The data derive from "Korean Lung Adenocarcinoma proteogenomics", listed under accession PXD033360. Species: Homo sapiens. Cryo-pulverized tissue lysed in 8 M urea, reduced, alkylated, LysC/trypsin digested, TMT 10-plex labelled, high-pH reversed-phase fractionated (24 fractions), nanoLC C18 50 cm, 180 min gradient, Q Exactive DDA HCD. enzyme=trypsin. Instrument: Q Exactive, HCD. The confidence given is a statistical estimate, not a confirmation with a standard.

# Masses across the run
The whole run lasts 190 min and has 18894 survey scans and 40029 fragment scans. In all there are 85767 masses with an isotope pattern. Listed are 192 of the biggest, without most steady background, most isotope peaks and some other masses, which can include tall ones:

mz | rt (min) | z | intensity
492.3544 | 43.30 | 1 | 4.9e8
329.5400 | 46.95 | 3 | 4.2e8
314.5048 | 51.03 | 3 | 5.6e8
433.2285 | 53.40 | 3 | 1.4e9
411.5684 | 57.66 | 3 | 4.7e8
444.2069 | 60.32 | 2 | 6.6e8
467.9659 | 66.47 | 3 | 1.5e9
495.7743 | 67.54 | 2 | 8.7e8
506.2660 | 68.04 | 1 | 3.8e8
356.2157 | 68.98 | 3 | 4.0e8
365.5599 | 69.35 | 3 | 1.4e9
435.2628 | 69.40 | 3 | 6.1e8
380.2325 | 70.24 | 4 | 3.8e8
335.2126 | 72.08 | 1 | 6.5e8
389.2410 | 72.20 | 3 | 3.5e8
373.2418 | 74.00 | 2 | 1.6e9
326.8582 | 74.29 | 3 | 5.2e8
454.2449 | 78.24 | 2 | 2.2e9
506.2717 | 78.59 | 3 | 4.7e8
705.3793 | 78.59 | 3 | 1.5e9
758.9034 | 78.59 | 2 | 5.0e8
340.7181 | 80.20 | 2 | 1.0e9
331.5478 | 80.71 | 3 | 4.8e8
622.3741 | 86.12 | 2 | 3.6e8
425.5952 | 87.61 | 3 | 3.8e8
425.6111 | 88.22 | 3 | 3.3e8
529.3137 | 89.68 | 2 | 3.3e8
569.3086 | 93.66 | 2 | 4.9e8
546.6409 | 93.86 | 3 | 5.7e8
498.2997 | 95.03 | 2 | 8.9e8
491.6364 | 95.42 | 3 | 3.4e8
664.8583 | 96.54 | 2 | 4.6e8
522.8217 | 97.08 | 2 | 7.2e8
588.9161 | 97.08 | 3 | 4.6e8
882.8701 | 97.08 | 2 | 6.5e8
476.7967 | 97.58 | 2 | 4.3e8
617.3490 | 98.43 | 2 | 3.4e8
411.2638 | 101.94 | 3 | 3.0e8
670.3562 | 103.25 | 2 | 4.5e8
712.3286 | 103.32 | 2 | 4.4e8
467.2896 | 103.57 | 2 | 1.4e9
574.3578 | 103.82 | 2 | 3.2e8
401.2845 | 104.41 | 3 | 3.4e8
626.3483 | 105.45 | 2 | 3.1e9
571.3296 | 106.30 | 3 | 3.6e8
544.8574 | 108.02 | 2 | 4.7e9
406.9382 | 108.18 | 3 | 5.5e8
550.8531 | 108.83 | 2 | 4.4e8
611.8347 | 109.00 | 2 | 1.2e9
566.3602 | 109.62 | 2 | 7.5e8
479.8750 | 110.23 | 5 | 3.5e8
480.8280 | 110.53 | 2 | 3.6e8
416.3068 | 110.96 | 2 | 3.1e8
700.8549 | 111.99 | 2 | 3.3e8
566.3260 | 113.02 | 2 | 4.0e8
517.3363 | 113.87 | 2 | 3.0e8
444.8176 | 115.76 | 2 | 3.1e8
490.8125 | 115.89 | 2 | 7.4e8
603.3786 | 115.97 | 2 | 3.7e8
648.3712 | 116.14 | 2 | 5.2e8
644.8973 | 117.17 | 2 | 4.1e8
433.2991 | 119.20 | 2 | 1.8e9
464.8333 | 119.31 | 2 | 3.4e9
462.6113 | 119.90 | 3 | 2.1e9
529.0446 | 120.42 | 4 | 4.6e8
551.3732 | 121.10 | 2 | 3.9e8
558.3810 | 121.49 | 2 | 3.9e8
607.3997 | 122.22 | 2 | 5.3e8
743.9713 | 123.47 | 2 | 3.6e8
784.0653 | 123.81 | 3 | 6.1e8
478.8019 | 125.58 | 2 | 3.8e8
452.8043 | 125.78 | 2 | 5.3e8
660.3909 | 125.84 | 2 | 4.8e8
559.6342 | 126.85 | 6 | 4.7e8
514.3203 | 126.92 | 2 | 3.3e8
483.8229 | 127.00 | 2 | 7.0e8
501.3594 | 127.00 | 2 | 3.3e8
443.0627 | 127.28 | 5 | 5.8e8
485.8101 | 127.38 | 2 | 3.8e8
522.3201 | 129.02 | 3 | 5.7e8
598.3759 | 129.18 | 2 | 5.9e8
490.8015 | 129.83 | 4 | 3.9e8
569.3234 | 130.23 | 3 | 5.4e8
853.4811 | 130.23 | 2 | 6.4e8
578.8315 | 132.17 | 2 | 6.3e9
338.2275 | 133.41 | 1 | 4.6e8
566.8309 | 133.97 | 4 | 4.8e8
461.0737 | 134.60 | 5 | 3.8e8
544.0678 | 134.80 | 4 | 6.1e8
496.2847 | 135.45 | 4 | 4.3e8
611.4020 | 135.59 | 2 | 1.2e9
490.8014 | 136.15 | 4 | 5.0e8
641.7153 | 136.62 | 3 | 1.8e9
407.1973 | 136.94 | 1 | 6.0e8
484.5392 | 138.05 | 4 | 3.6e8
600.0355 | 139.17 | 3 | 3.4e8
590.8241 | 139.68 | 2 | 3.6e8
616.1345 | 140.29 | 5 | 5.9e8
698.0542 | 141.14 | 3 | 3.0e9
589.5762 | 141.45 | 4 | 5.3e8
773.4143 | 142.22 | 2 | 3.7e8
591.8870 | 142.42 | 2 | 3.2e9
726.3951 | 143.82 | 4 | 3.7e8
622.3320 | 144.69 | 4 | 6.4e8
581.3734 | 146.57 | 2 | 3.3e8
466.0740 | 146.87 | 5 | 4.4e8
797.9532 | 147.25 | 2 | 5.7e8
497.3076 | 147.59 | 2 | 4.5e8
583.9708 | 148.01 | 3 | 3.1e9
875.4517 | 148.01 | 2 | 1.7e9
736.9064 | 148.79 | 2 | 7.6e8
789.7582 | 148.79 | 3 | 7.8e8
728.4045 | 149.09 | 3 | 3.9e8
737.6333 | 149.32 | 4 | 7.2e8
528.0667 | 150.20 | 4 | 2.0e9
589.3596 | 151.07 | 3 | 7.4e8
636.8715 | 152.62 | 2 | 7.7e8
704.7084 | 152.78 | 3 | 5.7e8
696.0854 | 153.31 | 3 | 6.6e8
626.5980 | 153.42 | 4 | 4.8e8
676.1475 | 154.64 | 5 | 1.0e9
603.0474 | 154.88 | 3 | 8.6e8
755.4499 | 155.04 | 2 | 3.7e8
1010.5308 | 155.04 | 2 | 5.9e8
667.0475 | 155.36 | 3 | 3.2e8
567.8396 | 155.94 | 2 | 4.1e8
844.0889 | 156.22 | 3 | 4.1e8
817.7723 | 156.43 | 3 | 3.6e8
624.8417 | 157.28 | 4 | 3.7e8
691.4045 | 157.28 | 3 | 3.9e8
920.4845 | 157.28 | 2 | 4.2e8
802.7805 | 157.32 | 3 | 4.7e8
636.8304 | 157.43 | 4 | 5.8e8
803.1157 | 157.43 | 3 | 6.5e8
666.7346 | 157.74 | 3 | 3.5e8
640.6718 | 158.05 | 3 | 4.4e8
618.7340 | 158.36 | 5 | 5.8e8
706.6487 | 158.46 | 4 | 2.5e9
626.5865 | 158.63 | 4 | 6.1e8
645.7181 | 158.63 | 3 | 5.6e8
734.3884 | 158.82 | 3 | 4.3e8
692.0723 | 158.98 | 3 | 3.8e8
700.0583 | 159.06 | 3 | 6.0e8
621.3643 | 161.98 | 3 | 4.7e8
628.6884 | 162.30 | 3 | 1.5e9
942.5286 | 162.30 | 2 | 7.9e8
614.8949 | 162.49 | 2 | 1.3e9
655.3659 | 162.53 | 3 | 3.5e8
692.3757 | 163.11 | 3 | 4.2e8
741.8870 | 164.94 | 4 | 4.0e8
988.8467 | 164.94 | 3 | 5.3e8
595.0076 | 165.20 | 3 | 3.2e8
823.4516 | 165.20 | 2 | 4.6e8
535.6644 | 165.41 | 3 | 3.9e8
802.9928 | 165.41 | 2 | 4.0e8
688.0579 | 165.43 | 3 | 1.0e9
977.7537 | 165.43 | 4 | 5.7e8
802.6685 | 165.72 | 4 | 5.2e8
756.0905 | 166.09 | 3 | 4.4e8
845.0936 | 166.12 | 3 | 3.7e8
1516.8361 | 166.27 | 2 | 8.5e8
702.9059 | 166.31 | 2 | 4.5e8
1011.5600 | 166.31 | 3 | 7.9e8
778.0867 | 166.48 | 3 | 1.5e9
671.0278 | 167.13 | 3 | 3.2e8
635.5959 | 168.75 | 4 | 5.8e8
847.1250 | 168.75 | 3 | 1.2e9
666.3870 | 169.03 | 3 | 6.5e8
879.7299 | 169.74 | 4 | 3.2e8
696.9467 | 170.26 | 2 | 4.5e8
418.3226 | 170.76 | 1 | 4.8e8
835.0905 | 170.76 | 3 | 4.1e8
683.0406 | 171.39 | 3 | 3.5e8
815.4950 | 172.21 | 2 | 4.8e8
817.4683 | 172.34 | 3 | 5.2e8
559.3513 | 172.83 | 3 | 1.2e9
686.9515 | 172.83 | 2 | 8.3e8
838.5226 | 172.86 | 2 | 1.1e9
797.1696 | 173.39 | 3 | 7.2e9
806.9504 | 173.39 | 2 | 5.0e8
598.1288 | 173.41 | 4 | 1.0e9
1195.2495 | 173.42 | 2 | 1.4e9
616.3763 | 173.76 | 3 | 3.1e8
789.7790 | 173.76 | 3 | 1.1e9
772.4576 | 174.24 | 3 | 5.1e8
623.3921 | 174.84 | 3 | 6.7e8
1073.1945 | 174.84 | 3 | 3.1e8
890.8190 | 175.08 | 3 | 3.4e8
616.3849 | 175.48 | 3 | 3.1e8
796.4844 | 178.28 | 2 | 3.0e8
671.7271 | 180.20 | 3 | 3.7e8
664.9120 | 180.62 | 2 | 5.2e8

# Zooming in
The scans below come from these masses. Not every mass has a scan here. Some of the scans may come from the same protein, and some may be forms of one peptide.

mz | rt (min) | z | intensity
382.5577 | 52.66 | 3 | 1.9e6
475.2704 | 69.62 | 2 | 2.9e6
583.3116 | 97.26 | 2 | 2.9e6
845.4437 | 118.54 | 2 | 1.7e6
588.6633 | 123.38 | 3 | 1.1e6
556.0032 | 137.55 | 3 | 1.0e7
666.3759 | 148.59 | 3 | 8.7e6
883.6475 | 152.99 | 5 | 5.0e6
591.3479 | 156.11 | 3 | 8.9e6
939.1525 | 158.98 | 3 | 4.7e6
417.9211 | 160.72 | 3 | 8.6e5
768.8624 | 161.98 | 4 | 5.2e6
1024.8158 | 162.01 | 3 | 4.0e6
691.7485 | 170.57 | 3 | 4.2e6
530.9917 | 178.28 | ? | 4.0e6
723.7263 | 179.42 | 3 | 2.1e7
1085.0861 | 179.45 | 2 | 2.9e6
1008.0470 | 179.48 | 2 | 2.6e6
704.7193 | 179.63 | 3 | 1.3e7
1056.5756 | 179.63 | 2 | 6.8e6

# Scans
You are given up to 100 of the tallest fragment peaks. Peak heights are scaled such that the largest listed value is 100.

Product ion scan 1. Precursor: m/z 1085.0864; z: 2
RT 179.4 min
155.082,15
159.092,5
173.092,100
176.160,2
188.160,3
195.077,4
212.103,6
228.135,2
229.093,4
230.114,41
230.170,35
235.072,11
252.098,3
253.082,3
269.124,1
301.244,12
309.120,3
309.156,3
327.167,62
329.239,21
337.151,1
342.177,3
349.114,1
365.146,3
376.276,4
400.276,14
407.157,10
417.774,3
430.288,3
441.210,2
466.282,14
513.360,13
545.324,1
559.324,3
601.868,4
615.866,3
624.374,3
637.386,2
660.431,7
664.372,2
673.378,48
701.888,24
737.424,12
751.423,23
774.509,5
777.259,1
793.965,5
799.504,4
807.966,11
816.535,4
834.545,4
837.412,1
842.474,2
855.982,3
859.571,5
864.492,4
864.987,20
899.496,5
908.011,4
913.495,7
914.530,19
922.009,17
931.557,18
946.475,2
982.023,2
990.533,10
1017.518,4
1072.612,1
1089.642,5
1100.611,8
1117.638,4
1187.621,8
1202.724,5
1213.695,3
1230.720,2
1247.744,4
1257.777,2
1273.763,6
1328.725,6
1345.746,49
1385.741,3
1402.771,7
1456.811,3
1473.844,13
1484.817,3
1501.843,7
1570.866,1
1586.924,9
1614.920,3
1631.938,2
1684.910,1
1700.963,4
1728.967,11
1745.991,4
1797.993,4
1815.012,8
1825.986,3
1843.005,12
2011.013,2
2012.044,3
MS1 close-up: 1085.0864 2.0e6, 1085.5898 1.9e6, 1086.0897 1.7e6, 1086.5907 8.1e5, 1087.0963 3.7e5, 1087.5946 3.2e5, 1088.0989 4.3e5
Possible peptides:
1) (+229.16)-VALFRDWIDGVLNNPGPG - 99%
Protein: Azurocidin (AZU1, P20160)
Identified fragments: 155.082 (y2-H2O) | 159.092 (immonium W) | 173.092 (y2) | 212.103 (y3-H2O) | 228.135 (int LN) | 229.093 (int NN) | 230.114 (y3) | 230.170 (cleaved tag) | 269.124 (int NPG) | 301.244 (a1) | 309.156 (y4-H2O) | 327.167 (y4) | 329.239 (b1) | 342.177 (int LNN) | 400.276 (b2) | 441.210 (y5) | 513.360 (b3) | 660.431 (b4) | 664.372 (b9-H2O²⁺) | 673.378 (b9²⁺) | 701.888 (b10²⁺) | 751.423 (b11²⁺) | 799.504 (b5-NH3) | 807.966 (b12²⁺) | 816.535 (b5) | 855.982 (b13-H2O²⁺) | 864.987 (b13²⁺) | 913.495 (b14-NH3²⁺) | 914.530 (b6-NH3) | 922.009 (b14²⁺) | 931.557 (b6) | 990.533 (b16-NH3²⁺) | 1089.642 (a7) | 1100.611 (b7-NH3) | 1117.638 (b7) | 1202.724 (a8) | 1213.695 (b8-NH3) | 1230.720 (b8) | 1328.725 (b9-NH3) | 1345.746 (b9) | 1385.741 (b10-NH3) | 1402.771 (b10) | 1473.844 (a11) | 1484.817 (b11-NH3) | 1501.843 (b11) | 1586.924 (a12) | 1614.920 (b12) | 1700.963 (a13) | 1728.967 (b13) | 1815.012 (a14) | 1825.986 (b14-NH3) | 1843.005 (b14)

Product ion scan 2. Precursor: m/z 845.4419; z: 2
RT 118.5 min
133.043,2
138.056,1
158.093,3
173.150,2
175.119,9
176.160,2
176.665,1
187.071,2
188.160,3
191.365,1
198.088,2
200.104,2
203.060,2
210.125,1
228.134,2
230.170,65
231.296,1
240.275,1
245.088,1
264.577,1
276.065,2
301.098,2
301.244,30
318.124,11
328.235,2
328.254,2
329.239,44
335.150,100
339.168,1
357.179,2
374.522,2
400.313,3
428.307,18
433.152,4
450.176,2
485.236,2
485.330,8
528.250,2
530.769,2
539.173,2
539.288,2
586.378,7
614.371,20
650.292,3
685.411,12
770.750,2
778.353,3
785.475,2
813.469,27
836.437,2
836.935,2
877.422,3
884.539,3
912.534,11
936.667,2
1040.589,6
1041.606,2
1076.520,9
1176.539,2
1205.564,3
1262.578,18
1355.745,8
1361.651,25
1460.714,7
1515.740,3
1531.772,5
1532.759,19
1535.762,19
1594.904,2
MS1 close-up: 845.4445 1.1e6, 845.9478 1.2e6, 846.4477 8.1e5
Possible peptides:
1) (+229.16)-VVGEAQVQSLDC(+57.02)R - 99%
Protein: Interferon regulatory factor 9 (IRF9, Q00978)
Identified fragments: 133.043 (immonium C(cam)) | 158.093 (y1-NH3) | 175.119 (y1) | 187.071 (int GE) | 200.104 (int AQ) | 228.134 (int QV) | 230.170 (cleaved tag) | 276.065 (int DC(+57.02)) | 301.244 (a1) | 318.124 (y2-NH3) | 329.239 (b1) | 335.150 (y2) | 357.179 (int VGEA) | 400.313 (a2) | 428.307 (b2) | 433.152 (y3-NH3) | 450.176 (y3) | 485.330 (b3) | 586.378 (a4) | 614.371 (b4) | 650.292 (y5) | 685.411 (b5) | 778.353 (y6) | 785.475 (a6) | 813.469 (b6) | 836.437 (precursor-H2O²⁺) | 836.935 (precursor-NH3²⁺) | 877.422 (y7) | 884.539 (a7) | 912.534 (b7) | 1040.589 (b8) | 1076.520 (y9) | 1205.564 (y10) | 1262.578 (y11) | 1355.745 (b11) | 1361.651 (y12)

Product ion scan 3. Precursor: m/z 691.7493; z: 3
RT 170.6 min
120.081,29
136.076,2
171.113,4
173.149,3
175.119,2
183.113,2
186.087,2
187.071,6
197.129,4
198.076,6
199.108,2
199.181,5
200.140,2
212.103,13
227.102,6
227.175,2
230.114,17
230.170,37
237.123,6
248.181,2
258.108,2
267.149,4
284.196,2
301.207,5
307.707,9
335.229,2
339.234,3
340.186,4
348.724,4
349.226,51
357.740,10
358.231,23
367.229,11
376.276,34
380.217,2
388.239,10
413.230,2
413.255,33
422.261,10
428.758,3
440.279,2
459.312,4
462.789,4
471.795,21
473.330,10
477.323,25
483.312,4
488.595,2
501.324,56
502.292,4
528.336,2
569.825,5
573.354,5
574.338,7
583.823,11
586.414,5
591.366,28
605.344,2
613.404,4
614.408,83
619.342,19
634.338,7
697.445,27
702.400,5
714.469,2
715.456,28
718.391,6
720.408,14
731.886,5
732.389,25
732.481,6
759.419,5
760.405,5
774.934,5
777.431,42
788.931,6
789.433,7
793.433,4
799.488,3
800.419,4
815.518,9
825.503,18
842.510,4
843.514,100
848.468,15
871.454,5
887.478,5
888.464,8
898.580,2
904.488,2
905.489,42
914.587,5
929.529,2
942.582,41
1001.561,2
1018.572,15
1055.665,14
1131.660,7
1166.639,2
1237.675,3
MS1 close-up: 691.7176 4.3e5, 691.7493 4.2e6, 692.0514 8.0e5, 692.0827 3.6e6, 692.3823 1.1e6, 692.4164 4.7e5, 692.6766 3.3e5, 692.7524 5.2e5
Possible peptides:
1) (+229.16)-ASLLTQVLLGAGENTK(+229.16) - 99%
Protein: Plasma protease C1 inhibitor (SERPING1, P05155)
Identified fragments: 171.113 (int LG) | 186.087 (int GAG) | 187.071 (int GE) | 199.181 (int LL-CO) | 212.103 (int TQ-H2O) | 227.175 (int LL) | 230.114 (int TQ) | 230.170 (cleaved tag) | 258.108 (int AGE) | 284.196 (int LLG) | 301.207 (b1) | 376.276 (y1) | 380.217 (y5-H2O²⁺) | 388.239 (b2) | 459.312 (y2-H2O) | 473.330 (a3) | 477.323 (y2) | 483.312 (b3-H2O) | 501.324 (b3) | 573.354 (y3-H2O) | 574.338 (y3-NH3) | 586.414 (a4) | 591.366 (y3) | 614.408 (b4) | 697.445 (b5-H2O) | 702.400 (y4-H2O) | 715.456 (b5) | 720.408 (y4) | 759.419 (y5-H2O) | 760.405 (y5-NH3) | 777.431 (y5) | 815.518 (a6) | 825.503 (b6-H2O) | 843.514 (b6) | 848.468 (y6) | 887.478 (y7-H2O) | 888.464 (y7-NH3) | 905.489 (y7) | 914.587 (a7) | 942.582 (b7) | 1018.572 (y8) | 1055.665 (b8) | 1131.660 (y9)

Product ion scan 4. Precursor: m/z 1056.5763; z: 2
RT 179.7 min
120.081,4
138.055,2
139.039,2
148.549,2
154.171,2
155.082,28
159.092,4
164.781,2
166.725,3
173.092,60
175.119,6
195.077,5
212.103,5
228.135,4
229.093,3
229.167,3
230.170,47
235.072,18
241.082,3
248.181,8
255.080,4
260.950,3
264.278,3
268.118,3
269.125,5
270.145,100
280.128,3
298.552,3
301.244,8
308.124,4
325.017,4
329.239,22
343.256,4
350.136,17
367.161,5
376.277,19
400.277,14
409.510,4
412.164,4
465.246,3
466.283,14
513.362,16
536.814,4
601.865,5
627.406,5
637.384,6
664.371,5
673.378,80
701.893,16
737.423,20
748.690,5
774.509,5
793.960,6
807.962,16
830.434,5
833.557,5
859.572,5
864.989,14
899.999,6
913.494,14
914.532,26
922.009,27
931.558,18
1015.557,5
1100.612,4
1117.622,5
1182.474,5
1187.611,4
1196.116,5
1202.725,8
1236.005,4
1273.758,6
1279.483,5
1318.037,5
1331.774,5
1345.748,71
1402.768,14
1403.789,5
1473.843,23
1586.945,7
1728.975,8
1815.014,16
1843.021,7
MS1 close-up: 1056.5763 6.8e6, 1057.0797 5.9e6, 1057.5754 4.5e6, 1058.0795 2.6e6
Relative to scan 1, the neutral mass is about 57.02 Da lighter. The peaks in common include scan 1's b9²⁺, b10, b10²⁺, b12²⁺, b13, b13²⁺, b14 and b14²⁺. Shifted by that mass: scan 1's y3 to 173.092 (y2 here), y4 to 270.145 (y3 here).
Possible peptides:
1) (+229.16)-VALFRDWIDGVLNNPGP - 99%
Protein: Azurocidin (AZU1, P20160)
Identified fragments: 120.081 (immonium F) | 155.082 (y2-H2O) | 159.092 (immonium W) | 173.092 (y2) | 212.103 (int NP) | 228.135 (int LN) | 229.093 (int NN) | 230.170 (cleaved tag) | 269.125 (int NPG) | 270.145 (y3) | 301.244 (a1) | 329.239 (b1) | 367.161 (y4-NH3) | 400.277 (b2) | 513.362 (b3) | 664.371 (b9-H2O²⁺) | 673.378 (b9²⁺) | 701.893 (b10²⁺) | 807.962 (b12²⁺) | 864.989 (b13²⁺) | 913.494 (b14-NH3²⁺) | 914.532 (b6-NH3) | 922.009 (b14²⁺) | 931.558 (b6) | 1100.612 (b7-NH3) | 1345.748 (b9) | 1402.768 (b10) | 1728.975 (b13) | 1815.014 (a14) | 1843.021 (b14)

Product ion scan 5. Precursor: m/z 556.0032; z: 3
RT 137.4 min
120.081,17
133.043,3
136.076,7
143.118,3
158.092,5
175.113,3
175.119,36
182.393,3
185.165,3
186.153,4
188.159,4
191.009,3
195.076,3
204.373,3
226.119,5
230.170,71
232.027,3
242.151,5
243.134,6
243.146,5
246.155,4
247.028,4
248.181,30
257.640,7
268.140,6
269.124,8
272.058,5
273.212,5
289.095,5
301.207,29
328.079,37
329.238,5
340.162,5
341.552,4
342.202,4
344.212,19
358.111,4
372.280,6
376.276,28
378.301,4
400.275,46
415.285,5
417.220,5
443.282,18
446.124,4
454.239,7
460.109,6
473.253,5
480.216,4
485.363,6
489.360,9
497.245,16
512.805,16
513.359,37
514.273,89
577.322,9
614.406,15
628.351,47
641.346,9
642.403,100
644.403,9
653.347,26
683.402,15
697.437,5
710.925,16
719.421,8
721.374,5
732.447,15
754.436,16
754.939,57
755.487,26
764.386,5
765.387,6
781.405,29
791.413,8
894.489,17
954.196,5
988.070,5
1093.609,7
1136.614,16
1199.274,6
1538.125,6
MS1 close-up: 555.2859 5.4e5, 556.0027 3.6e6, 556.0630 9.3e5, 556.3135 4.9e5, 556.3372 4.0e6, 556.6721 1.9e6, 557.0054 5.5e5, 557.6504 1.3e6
Possible peptides:
1) (+229.16)-AVLELLQRPGNAR - 99%
Protein: Arf-GAP with dual PH domain-containing protein 1 (ADAP1, O75689)
Identified fragments: 158.092 (y1-NH3) | 175.119 (y1) | 230.170 (cleaved tag) | 242.151 (int LQ) | 243.134 (int LE) | 246.155 (y2) | 257.640 (y5²⁺) | 269.124 (int PGN) | 273.212 (a1) | 301.207 (b1) | 340.162 (int PGNA) | 342.202 (int VLE) | 372.280 (a2) | 400.275 (b2) | 417.220 (y4) | 485.363 (a3) | 497.245 (y5-NH3) | 512.805 (y9²⁺) | 513.359 (b3) | 514.273 (y5) | 577.322 (y10²⁺) | 614.406 (a4) | 642.403 (b4) | 653.347 (y6-NH3) | 683.402 (y12²⁺) | 710.925 (b11²⁺) | 755.487 (b5) | 781.405 (y7-NH3) | 894.489 (y8-NH3) | 1136.614 (y10-NH3)

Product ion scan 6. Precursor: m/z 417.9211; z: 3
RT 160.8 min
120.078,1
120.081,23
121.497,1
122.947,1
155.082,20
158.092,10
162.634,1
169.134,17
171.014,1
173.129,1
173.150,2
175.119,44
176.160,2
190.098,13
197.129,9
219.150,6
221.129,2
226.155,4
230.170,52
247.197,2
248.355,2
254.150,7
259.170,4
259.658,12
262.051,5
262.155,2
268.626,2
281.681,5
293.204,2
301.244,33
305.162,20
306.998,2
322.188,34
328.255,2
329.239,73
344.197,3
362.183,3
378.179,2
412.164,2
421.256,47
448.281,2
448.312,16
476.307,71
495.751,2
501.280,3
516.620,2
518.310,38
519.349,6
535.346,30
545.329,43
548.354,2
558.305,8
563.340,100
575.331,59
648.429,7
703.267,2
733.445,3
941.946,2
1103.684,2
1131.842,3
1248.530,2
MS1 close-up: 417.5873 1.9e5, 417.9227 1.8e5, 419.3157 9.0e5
Possible peptides:
1) (+229.16)-VFSIGPVFR with an M+1 precursor - 99%
Protein: Aspartate--tRNA ligase, cytoplasmic (DARS1, P14868)
Identified fragments: 120.081 (immonium F) | 155.082 (int GP) | 158.092 (y1-NH3) | 169.134 (int PV-CO) | 175.119 (y1) | 197.129 (int PV) | 230.170 (cleaved tag) | 254.150 (int GPV) | 259.658 (y4²⁺) | 301.244 (a1) | 305.162 (y2-NH3) | 322.188 (y2) | 329.239 (b1) | 344.197 (int PVF) | 421.256 (y3) | 448.312 (a2) | 476.307 (b2) | 501.280 (y4-NH3) | 518.310 (y4) | 535.346 (a3) | 545.329 (b3-H2O) | 558.305 (y5-NH3) | 563.340 (b3) | 575.331 (y5) | 733.445 (b5)

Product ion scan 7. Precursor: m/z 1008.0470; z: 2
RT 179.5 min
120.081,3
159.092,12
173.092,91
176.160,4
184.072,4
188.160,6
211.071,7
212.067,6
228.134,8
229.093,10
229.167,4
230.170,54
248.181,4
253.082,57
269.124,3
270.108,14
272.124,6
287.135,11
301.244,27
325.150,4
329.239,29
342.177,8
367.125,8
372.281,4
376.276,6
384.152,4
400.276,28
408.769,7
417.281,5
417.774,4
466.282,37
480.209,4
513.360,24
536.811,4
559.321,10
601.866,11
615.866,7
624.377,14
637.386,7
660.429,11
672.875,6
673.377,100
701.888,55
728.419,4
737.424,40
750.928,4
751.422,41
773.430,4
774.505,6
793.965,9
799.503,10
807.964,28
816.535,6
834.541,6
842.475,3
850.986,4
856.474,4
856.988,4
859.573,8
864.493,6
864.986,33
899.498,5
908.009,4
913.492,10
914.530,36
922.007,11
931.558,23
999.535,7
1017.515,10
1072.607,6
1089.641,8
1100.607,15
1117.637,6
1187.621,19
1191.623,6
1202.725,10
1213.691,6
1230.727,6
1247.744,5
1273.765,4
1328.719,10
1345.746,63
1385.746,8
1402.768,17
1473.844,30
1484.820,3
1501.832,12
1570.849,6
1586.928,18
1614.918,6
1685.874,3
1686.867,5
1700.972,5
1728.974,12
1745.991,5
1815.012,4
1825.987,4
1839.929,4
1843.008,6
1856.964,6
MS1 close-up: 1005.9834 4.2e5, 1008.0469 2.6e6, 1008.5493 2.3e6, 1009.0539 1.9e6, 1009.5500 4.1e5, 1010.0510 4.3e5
Against scan 4, the neutral mass is about 97.06 Da lighter. The peaks in common include that scan's b9²⁺, b10, b10²⁺, b12²⁺, b13, b13²⁺, b14 and b14²⁺. Moved by the same mass: that scan's y3 to 173.092 (y2 here).
Possible peptides:
1) (+229.16)-VALFRDWIDGVLNNPG - 99%
Protein: Azurocidin (AZU1, P20160)
Identified fragments: 120.081 (immonium F) | 159.092 (immonium W) | 173.092 (y2) | 228.134 (int LN) | 229.093 (int NN) | 230.170 (cleaved tag) | 269.124 (y3-H2O) | 270.108 (y3-NH3) | 272.124 (int DGV) | 287.135 (y3) | 301.244 (a1) | 329.239 (b1) | 342.177 (int LNN) | 372.281 (a2) | 384.152 (y4-NH3) | 400.276 (b2) | 513.360 (b3) | 615.866 (b8²⁺) | 660.429 (b4) | 673.377 (b9²⁺) | 701.888 (b10²⁺) | 751.422 (b11²⁺) | 799.503 (b5-NH3) | 807.964 (b12²⁺) | 816.535 (b5) | 856.474 (b13-NH3²⁺) | 864.986 (b13²⁺) | 913.492 (b14-NH3²⁺) | 914.530 (b6-NH3) | 922.007 (b14²⁺) | 931.558 (b6) | 999.535 (precursor-NH3²⁺) | 1089.641 (a7) | 1100.607 (b7-NH3) | 1117.637 (b7) | 1202.725 (a8) | 1213.691 (b8-NH3) | 1230.727 (b8) | 1328.719 (b9-NH3) | 1345.746 (b9) | 1385.746 (b10-NH3) | 1402.768 (b10) | 1473.844 (a11) | 1484.820 (b11-NH3) | 1501.832 (b11) | 1586.928 (a12) | 1614.918 (b12) | 1686.867 (y15) | 1700.972 (a13) | 1728.974 (b13) | 1815.012 (a14) | 1825.987 (b14-NH3) | 1843.008 (b14)

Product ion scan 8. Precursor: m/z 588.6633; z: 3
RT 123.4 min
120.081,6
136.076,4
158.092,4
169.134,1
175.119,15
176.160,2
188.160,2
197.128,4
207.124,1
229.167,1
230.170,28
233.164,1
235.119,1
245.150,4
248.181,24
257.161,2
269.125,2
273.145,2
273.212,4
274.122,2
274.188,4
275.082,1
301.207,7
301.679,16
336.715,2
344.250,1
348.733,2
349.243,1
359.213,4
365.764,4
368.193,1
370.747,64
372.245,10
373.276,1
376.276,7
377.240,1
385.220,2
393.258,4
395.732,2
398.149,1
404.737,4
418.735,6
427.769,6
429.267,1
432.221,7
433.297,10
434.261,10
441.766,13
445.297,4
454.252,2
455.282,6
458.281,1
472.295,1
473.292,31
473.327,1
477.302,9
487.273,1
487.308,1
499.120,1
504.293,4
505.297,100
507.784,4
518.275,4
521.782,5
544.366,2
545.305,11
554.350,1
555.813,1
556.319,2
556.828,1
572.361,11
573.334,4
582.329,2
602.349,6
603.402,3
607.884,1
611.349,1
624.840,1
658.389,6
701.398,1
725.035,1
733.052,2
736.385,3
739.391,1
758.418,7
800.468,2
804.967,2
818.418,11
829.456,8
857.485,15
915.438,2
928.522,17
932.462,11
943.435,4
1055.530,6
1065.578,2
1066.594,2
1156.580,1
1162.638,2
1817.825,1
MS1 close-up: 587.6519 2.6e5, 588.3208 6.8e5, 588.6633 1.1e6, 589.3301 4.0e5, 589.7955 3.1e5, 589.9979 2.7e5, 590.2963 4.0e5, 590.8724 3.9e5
Possible peptides:
1) (+229.16)-FGAPPHAGGGIGLERV - 99%
Protein: Aspartate--tRNA ligase, cytoplasmic (DARS1, P14868)
Identified fragments: 120.081 (immonium F) | 230.170 (cleaved tag) | 257.161 (y2-NH3) | 274.188 (y2) | 349.243 (a1) | 377.240 (b1) | 385.220 (y3-H2O) | 418.735 (b6²⁺) | 434.261 (b2) | 454.252 (b7²⁺) | 477.302 (a3) | 505.297 (b3) | 573.334 (y5) | 602.349 (b4) | 624.840 (b12²⁺) | 800.468 (y8) | 857.485 (y9) | 928.522 (y10) | 1065.578 (y11) | 1162.638 (y12)

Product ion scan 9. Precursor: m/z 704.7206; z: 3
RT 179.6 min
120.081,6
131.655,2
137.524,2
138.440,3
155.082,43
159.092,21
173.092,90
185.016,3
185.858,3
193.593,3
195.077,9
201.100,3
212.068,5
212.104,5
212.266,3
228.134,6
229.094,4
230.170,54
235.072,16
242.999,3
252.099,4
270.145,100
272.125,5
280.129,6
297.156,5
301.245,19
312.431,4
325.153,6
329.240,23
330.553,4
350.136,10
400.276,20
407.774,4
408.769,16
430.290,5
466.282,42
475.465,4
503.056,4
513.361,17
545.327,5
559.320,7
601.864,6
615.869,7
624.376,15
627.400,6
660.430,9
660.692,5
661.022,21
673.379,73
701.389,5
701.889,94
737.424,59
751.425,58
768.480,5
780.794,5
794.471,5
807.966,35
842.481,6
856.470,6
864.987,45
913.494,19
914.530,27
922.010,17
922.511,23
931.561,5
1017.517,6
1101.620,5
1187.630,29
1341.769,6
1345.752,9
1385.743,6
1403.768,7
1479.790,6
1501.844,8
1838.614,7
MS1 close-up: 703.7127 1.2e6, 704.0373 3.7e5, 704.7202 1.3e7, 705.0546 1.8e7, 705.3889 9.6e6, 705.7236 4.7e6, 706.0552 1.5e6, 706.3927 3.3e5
Same neutral mass as scan 4, in a different charge state and at about the same time. Shared peaks include scan 4's b9, b9²⁺, b10²⁺, b12²⁺, b13²⁺, b14²⁺, y2 and y3.
Possible peptides:
1) (+229.16)-VALFRDWIDGVLNNPGP - 99%
Protein: Azurocidin (AZU1, P20160)
Identified fragments: 120.081 (immonium F) | 155.082 (y2-H2O) | 159.092 (immonium W) | 173.092 (y2) | 201.100 (int NN-CO) | 212.104 (int NP) | 228.134 (int LN) | 229.094 (int NN) | 230.170 (cleaved tag) | 270.145 (y3) | 272.125 (int DGV) | 301.245 (a1) | 329.240 (b1) | 400.276 (b2) | 408.769 (b5²⁺) | 466.282 (b6²⁺) | 513.361 (b3) | 559.320 (b7²⁺) | 615.869 (b8²⁺) | 660.430 (b4) | 673.379 (b9²⁺) | 701.889 (b10²⁺) | 751.425 (b11²⁺) | 807.966 (b12²⁺) | 856.470 (b13-NH3²⁺) | 864.987 (b13²⁺) | 913.494 (b14-NH3²⁺) | 914.530 (b6-NH3) | 922.010 (b14²⁺) | 922.511 (b14²⁺ M+1) | 931.561 (b6) | 1345.752 (b9) | 1385.743 (b10-NH3) | 1501.844 (b11)

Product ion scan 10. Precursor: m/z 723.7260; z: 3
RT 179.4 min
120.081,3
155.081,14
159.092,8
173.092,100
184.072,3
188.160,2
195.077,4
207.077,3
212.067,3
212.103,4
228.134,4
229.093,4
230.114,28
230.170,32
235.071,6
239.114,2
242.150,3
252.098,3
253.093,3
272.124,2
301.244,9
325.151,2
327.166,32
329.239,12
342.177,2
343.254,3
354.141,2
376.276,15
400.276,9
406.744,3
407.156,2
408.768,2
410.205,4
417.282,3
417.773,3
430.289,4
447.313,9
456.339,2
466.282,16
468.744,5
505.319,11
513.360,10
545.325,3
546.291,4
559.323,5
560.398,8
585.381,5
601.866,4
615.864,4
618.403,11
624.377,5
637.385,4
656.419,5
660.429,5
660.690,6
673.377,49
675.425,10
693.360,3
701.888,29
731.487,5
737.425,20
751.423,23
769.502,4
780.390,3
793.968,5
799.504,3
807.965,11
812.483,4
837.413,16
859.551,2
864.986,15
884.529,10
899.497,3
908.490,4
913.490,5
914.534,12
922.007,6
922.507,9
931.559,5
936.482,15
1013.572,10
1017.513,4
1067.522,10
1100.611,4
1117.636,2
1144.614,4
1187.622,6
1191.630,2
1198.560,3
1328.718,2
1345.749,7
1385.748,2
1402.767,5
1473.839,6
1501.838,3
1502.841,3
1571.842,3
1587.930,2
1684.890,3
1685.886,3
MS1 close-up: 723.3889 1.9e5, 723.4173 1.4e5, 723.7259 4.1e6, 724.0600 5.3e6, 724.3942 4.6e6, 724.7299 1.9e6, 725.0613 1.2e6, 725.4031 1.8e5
Same neutral mass as scan 1, at another charge and at about the same time. Shared peaks include that scan's b11, b11²⁺, b12²⁺, b13²⁺, b14²⁺, y2, y3 and y4.
Possible peptides:
1) (+229.16)-VALFRDWIDGVLNNPGPG - 99%
Protein: Azurocidin (AZU1, P20160)
Identified fragments: 120.081 (immonium F) | 155.081 (y2-H2O) | 159.092 (immonium W) | 173.092 (y2) | 212.103 (y3-H2O) | 228.134 (int LN) | 229.093 (int NN) | 230.114 (y3) | 230.170 (cleaved tag) | 272.124 (int DGV) | 301.244 (a1) | 327.166 (y4) | 329.239 (b1) | 342.177 (int LNN) | 400.276 (b2) | 408.768 (b5²⁺) | 466.282 (b6²⁺) | 513.360 (b3) | 559.323 (b7²⁺) | 615.864 (b8²⁺) | 660.429 (b4) | 673.377 (b9²⁺) | 701.888 (b10²⁺) | 751.423 (b11²⁺) | 799.504 (b5-NH3) | 807.965 (b12²⁺) | 864.986 (b13²⁺) | 913.490 (b14-NH3²⁺) | 914.534 (b6-NH3) | 922.007 (b14²⁺) | 922.507 (b14²⁺ M+1) | 931.559 (b6) | 1100.611 (b7-NH3) | 1117.636 (b7) | 1328.718 (b9-NH3) | 1345.749 (b9) | 1385.748 (b10-NH3) | 1402.767 (b10) | 1473.839 (a11) | 1501.838 (b11) | 1502.841 (b11 M+1)

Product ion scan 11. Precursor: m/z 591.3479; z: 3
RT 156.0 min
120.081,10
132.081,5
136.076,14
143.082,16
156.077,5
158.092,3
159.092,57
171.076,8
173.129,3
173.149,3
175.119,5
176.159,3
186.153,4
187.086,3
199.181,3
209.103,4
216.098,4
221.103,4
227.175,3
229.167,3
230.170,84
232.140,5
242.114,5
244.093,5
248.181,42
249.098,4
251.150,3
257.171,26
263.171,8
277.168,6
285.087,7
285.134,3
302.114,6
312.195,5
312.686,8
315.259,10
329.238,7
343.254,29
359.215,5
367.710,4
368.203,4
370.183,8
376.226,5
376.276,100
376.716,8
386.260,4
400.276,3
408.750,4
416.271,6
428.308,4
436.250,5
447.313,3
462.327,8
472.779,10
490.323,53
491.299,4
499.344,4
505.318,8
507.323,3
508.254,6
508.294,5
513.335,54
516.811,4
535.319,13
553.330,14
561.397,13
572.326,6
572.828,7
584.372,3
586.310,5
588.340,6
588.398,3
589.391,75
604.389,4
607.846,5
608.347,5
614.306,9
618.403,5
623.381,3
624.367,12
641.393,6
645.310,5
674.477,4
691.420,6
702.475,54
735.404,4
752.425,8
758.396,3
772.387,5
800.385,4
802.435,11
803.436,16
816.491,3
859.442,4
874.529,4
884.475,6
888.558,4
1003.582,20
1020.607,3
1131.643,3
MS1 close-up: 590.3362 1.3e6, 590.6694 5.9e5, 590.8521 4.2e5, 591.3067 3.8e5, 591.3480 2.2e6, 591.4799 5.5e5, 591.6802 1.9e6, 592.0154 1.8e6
Possible peptides:
1) (+229.16)-LFVLWDQQHK(+229.16) - 99%
Protein: Plasma protease C1 inhibitor (SERPING1, P05155)
Identified fragments: 120.081 (immonium F) | 159.092 (immonium W) | 216.098 (int DQ-CO) | 230.170 (cleaved tag) | 244.093 (int DQ) | 257.171 (y2²⁺) | 302.114 (int WD) | 312.686 (y3-NH3²⁺) | 315.259 (a1) | 343.254 (b1) | 376.276 (y1) | 376.716 (y4-NH3²⁺) | 462.327 (a2) | 490.323 (b2) | 513.335 (y2) | 561.397 (a3) | 589.391 (b3) | 623.381 (y3-H2O) | 624.367 (y3-NH3) | 641.393 (y3) | 674.477 (a4) | 702.475 (b4) | 752.425 (y4-NH3) | 884.475 (y5) | 888.558 (b5) | 1003.582 (b6) | 1131.643 (b7)

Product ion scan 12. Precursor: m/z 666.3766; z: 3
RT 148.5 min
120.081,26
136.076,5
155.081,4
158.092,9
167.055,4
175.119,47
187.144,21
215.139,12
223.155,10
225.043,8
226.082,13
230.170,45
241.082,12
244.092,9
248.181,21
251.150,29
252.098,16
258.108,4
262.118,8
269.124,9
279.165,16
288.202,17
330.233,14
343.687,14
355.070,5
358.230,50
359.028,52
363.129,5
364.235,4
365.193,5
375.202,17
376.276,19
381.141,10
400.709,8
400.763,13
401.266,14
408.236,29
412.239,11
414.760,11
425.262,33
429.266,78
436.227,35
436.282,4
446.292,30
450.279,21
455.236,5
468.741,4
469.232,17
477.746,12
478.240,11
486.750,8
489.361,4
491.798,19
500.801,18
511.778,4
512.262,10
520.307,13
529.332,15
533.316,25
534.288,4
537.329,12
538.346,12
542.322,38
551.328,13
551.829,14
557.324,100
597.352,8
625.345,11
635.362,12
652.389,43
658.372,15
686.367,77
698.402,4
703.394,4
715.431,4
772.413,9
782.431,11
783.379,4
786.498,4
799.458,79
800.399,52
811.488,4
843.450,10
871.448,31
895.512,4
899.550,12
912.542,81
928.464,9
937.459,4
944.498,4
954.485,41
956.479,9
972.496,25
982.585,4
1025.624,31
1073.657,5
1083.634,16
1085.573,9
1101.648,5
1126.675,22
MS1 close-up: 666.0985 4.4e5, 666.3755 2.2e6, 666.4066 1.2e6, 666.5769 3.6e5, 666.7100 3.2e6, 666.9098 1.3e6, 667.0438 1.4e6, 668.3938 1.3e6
Possible peptides:
1) (+229.16)-QAQENATLLFNIHLR - 99%
Protein: DNA-directed RNA polymerase II subunit RPB1 (POLR2A, P24928)
Identified fragments: 120.081 (immonium F) | 158.092 (y1-NH3) | 175.119 (y1) | 187.144 (int TL-CO) | 215.139 (int TL) | 223.155 (int IH-CO) | 226.082 (int EN-H2O) | 230.170 (cleaved tag) | 244.092 (int EN) | 251.150 (int IH) | 258.108 (int QE) | 262.118 (int FN) | 288.202 (y2) | 330.233 (a1) | 358.230 (b1) | 364.235 (int IHL) | 365.193 (int NIH) | 375.202 (int LFN) | 401.266 (a2) | 408.236 (y3-NH3) | 412.239 (b2-NH3) | 425.262 (y3) | 429.266 (b2) | 512.262 (int FNIH) | 529.332 (a3) | 538.346 (y4) | 557.324 (b3) | 635.362 (y5-NH3) | 652.389 (y5) | 658.372 (a4) | 686.367 (b4) | 782.431 (y6-NH3) | 783.379 (b5-NH3) | 799.458 (y6) | 843.450 (a6) | 871.448 (b6) | 895.512 (y7-NH3) | 912.542 (y7) | 944.498 (a7) | 954.485 (b7-H2O) | 972.496 (b7) | 1025.624 (y8) | 1085.573 (b8) | 1126.675 (y9)

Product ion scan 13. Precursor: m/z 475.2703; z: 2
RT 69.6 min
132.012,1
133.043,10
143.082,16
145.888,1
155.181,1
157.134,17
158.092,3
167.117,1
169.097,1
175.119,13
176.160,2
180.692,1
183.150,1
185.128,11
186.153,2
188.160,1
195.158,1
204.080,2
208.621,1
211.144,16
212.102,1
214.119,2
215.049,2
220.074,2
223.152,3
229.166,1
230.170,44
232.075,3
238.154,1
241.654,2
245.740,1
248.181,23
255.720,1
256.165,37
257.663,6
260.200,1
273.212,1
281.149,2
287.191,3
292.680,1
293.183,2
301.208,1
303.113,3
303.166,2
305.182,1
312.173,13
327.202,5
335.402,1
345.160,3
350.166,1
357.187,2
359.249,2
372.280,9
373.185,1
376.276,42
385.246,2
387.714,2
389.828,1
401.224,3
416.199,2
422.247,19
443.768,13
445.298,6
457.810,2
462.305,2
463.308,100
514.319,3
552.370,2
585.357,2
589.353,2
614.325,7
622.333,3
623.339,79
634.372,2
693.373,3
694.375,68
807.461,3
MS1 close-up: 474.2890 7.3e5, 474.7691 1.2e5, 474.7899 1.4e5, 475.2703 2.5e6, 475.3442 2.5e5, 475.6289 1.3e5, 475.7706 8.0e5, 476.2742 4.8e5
Possible peptides:
1) AALAC(+57.02)SK(+229.16) - 95%
Protein: Aminopeptidase N (ANPEP, P15144) (or a close relative)
Identified fragments: 133.043 (immonium C(cam)) | 143.082 (b2) | 157.134 (int AL-CO) | 185.128 (int AL) | 204.080 (int AC(+57.02)-CO) | 230.170 (cleaved tag) | 232.075 (int AC(+57.02)) | 238.154 (b3-H2O) | 256.165 (b3) | 327.202 (b4) | 345.160 (int LAC(+57.02)) | 359.249 (y1-NH3) | 376.276 (y1) | 416.199 (int ALAC(+57.02)) | 445.298 (y2-H2O) | 463.308 (y2) | 623.339 (y3) | 694.375 (y4) | 807.461 (y5)

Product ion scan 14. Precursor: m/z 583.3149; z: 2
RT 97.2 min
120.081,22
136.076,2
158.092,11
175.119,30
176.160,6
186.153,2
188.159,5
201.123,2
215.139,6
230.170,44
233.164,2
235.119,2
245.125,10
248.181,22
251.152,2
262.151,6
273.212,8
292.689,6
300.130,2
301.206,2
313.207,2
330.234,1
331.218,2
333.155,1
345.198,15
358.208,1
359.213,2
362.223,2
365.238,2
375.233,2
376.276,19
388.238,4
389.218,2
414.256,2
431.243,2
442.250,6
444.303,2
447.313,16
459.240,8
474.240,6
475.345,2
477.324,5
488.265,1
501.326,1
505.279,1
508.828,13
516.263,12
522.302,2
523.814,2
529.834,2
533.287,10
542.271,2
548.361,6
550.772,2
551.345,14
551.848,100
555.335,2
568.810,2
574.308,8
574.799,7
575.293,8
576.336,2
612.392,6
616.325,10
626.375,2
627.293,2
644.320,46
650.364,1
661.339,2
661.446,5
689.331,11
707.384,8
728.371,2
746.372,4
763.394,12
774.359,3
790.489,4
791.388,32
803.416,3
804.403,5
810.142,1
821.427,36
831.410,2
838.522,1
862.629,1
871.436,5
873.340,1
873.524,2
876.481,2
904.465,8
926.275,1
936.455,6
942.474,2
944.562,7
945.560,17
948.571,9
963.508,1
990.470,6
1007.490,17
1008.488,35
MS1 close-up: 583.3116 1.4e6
Possible peptides:
1) (+229.16)-DNGQFLSR - 90%
Protein: Arf-GAP with dual PH domain-containing protein 1 (ADAP1, O75689)
Identified fragments: 120.081 (immonium F) | 158.092 (y1-NH3) | 175.119 (y1) | 230.170 (cleaved tag) | 245.125 (y2-NH3) | 262.151 (y2) | 300.130 (int NGQ) | 333.155 (int GQF) | 345.198 (b1) | 358.208 (y3-NH3) | 375.233 (y3) | 389.218 (int QFL) | 431.243 (a2) | 459.240 (b2) | 488.265 (a3) | 505.279 (y4-NH3) | 516.263 (b3) | 522.302 (y4) | 574.308 (precursor-H2O²⁺) | 574.799 (precursor-NH3²⁺) | 616.325 (a4) | 627.293 (b4-NH3) | 644.320 (b4) | 650.364 (y5) | 707.384 (y6) | 763.394 (a5) | 774.359 (b5-NH3) | 791.388 (b5) | 803.416 (y7-H2O) | 804.403 (y7-NH3) | 821.427 (y7) | 876.481 (a6) | 904.465 (b6)

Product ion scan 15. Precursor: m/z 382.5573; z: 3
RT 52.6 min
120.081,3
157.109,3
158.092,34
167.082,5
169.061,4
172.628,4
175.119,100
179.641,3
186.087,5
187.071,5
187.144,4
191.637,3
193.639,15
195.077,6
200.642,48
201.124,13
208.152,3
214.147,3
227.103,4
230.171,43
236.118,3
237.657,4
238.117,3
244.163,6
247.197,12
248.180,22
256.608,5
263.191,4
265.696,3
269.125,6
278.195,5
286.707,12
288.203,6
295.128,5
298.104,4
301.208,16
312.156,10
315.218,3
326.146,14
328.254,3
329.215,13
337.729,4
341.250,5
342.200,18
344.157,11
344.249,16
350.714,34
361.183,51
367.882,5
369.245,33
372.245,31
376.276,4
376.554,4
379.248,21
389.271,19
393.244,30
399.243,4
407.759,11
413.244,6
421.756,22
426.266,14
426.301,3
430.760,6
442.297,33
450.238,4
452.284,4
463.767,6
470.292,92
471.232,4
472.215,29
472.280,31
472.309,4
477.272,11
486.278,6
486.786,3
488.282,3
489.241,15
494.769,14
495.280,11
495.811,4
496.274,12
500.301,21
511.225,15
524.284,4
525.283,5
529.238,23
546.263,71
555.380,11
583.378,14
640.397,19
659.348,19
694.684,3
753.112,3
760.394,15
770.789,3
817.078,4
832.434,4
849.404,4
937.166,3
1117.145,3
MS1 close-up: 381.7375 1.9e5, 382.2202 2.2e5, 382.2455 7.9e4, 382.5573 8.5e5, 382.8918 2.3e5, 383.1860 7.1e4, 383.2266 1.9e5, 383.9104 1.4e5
Possible peptides:
1) (+229.16)-RTLGQGER - 99%
Protein: Pleckstrin homology domain-containing family A member 7 (PLEKHA7, Q6IQ23)
Identified fragments: 157.109 (y1-H2O) | 158.092 (y1-NH3) | 169.061 (int GE-H2O) | 175.119 (y1) | 186.087 (int GQ) | 187.071 (int GE) | 193.639 (b1²⁺) | 230.171 (cleaved tag) | 236.118 (y4-H2O²⁺) | 244.163 (b2²⁺) | 329.215 (b4²⁺) | 344.157 (y3-NH3) | 361.183 (y3) | 376.554 (precursor-H2O³⁺) | 393.244 (b5²⁺) | 413.244 (b6-NH3²⁺) | 421.756 (b6²⁺) | 470.292 (b2-NH3) | 471.232 (y4-H2O) | 472.215 (y4-NH3) | 477.272 (b7-H2O²⁺) | 486.278 (b7²⁺) | 489.241 (y4) | 529.238 (y5-NH3) | 546.263 (y5) | 583.378 (b3-NH3) | 640.397 (b4-NH3) | 659.348 (y6) | 760.394 (y7)

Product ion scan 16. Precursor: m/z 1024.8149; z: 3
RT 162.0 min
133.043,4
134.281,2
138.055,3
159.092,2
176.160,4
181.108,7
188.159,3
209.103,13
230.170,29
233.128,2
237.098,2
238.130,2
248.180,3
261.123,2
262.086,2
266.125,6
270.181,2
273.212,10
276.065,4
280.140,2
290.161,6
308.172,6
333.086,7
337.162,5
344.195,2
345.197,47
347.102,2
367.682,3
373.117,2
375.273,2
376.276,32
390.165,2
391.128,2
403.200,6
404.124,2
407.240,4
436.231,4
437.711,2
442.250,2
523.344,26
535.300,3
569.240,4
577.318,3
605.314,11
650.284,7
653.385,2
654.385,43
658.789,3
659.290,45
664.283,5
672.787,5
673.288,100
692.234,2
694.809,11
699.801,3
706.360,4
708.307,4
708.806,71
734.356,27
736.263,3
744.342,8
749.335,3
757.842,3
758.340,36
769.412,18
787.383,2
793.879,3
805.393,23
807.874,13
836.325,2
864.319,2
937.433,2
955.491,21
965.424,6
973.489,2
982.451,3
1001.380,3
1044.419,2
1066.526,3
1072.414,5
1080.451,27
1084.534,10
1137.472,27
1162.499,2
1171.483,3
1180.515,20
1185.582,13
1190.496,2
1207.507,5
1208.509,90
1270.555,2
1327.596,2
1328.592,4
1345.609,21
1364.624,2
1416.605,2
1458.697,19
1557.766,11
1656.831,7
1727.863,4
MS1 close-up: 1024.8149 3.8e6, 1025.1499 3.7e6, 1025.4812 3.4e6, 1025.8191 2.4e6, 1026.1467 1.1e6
Possible peptides:
1) (+229.16)-DPYEAC(+57.02)DGAHAVVIC(+57.02)TEWDMFK(+229.16) - 99%
Protein: UDP-glucose 6-dehydrogenase (UGDH, O60701)
Identified fragments: 133.043 (immonium C(cam)) | 159.092 (immonium W) | 181.108 (int AH-CO) | 209.103 (int AH) | 230.170 (cleaved tag) | 233.128 (int PY-CO) | 261.123 (int PY) | 262.086 (int C(+57.02)T) | 266.125 (int GAH) | 270.181 (int AVV) | 276.065 (int C(+57.02)D) | 280.140 (int AHA) | 308.172 (int HAV) | 333.086 (int C(+57.02)DG) | 337.162 (int GAHA) | 345.197 (b1) | 347.102 (int AC(+57.02)D) | 373.117 (int C(+57.02)TE-H2O) | 376.276 (y1) | 390.165 (int PYE) | 391.128 (int C(+57.02)TE) | 404.124 (int AC(+57.02)DG) | 407.240 (int HAVV) | 442.250 (b2) | 523.344 (y2) | 577.318 (a3) | 605.314 (b3) | 654.385 (y3) | 664.283 (b10-H2O²⁺) | 673.288 (b10²⁺) | 699.801 (b11-H2O²⁺) | 706.360 (a4) | 708.806 (b11²⁺) | 734.356 (b4) | 736.263 (int PYEAC(+57.02)D) | 749.335 (b12-H2O²⁺) | 758.340 (b12²⁺) | 769.412 (y4) | 787.383 (b5-H2O) | 805.393 (b5) | 807.874 (b13²⁺) | 937.433 (a6) | 955.491 (y5) | 965.424 (b6) | 1066.526 (y6-H2O) | 1080.451 (b7) | 1084.534 (y6) | 1137.472 (b8) | 1180.515 (a9) | 1185.582 (y7) | 1190.496 (b9-H2O) | 1208.509 (b9) | 1327.596 (y8-H2O) | 1328.592 (y8-NH3) | 1345.609 (y8) | 1364.624 (y21²⁺) | 1416.605 (b11) | 1458.697 (y9) | 1557.766 (y10) | 1656.831 (y11) | 1727.863 (y12)

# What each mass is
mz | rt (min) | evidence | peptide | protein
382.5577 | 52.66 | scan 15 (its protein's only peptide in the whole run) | (+229.16)-RTLGQGER | PLEKHA7 (rests on one peptide)
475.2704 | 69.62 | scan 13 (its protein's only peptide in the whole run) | AALAC(+57.02)SK(+229.16) | ANPEP (or a close relative) (rests on one peptide)
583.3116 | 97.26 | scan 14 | (+229.16)-DNGQFLSR | ADAP1
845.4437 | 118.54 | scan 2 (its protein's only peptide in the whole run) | (+229.16)-VVGEAQVQSLDC(+57.02)R | IRF9 (rests on one peptide)
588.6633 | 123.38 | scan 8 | (+229.16)-FGAPPHAGGGIGLERV | DARS1
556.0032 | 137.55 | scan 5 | (+229.16)-AVLELLQRPGNAR | ADAP1
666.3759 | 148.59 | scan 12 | (+229.16)-QAQENATLLFNIHLR | POLR2A
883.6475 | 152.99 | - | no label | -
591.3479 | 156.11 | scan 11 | (+229.16)-LFVLWDQQHK(+229.16) | SERPING1
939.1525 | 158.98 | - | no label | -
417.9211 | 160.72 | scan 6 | (+229.16)-VFSIGPVFR with an M+1 precursor | DARS1
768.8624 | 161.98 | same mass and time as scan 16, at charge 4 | (+229.16)-DPYEAC(+57.02)DGAHAVVIC(+57.02)TEWDMFK(+229.16) | UGDH
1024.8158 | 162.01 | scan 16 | (+229.16)-DPYEAC(+57.02)DGAHAVVIC(+57.02)TEWDMFK(+229.16) | UGDH
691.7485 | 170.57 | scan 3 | (+229.16)-ASLLTQVLLGAGENTK(+229.16) | SERPING1
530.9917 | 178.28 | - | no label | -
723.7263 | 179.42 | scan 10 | (+229.16)-VALFRDWIDGVLNNPGPG | AZU1
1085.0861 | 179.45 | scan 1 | (+229.16)-VALFRDWIDGVLNNPGPG | AZU1
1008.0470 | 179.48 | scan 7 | (+229.16)-VALFRDWIDGVLNNPG | AZU1
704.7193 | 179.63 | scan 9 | (+229.16)-VALFRDWIDGVLNNPGP | AZU1
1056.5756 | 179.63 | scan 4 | (+229.16)-VALFRDWIDGVLNNPGP | AZU1

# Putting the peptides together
- Scans 1, 4, 7, 9 and 10: 3 peptides of Azurocidin (AZU1, P20160). These scans cover residues 232-249 of its 251 residues.
- Scans 3 and 11: 2 peptides of Plasma protease C1 inhibitor (SERPING1, P05155). These scans cover residues 175-190 and 478-487 of its 500 residues.
- Scans 5 and 14: 2 peptides of Arf-GAP with dual PH domain-containing protein 1 (ADAP1, O75689). These scans cover residues 8-20 and 142-149 of its 374 residues.
- Scans 6 and 8: 2 peptides of Aspartate--tRNA ligase, cytoplasmic (DARS1, P14868). These scans cover residues 265-273 and 461-476 of its 501 residues.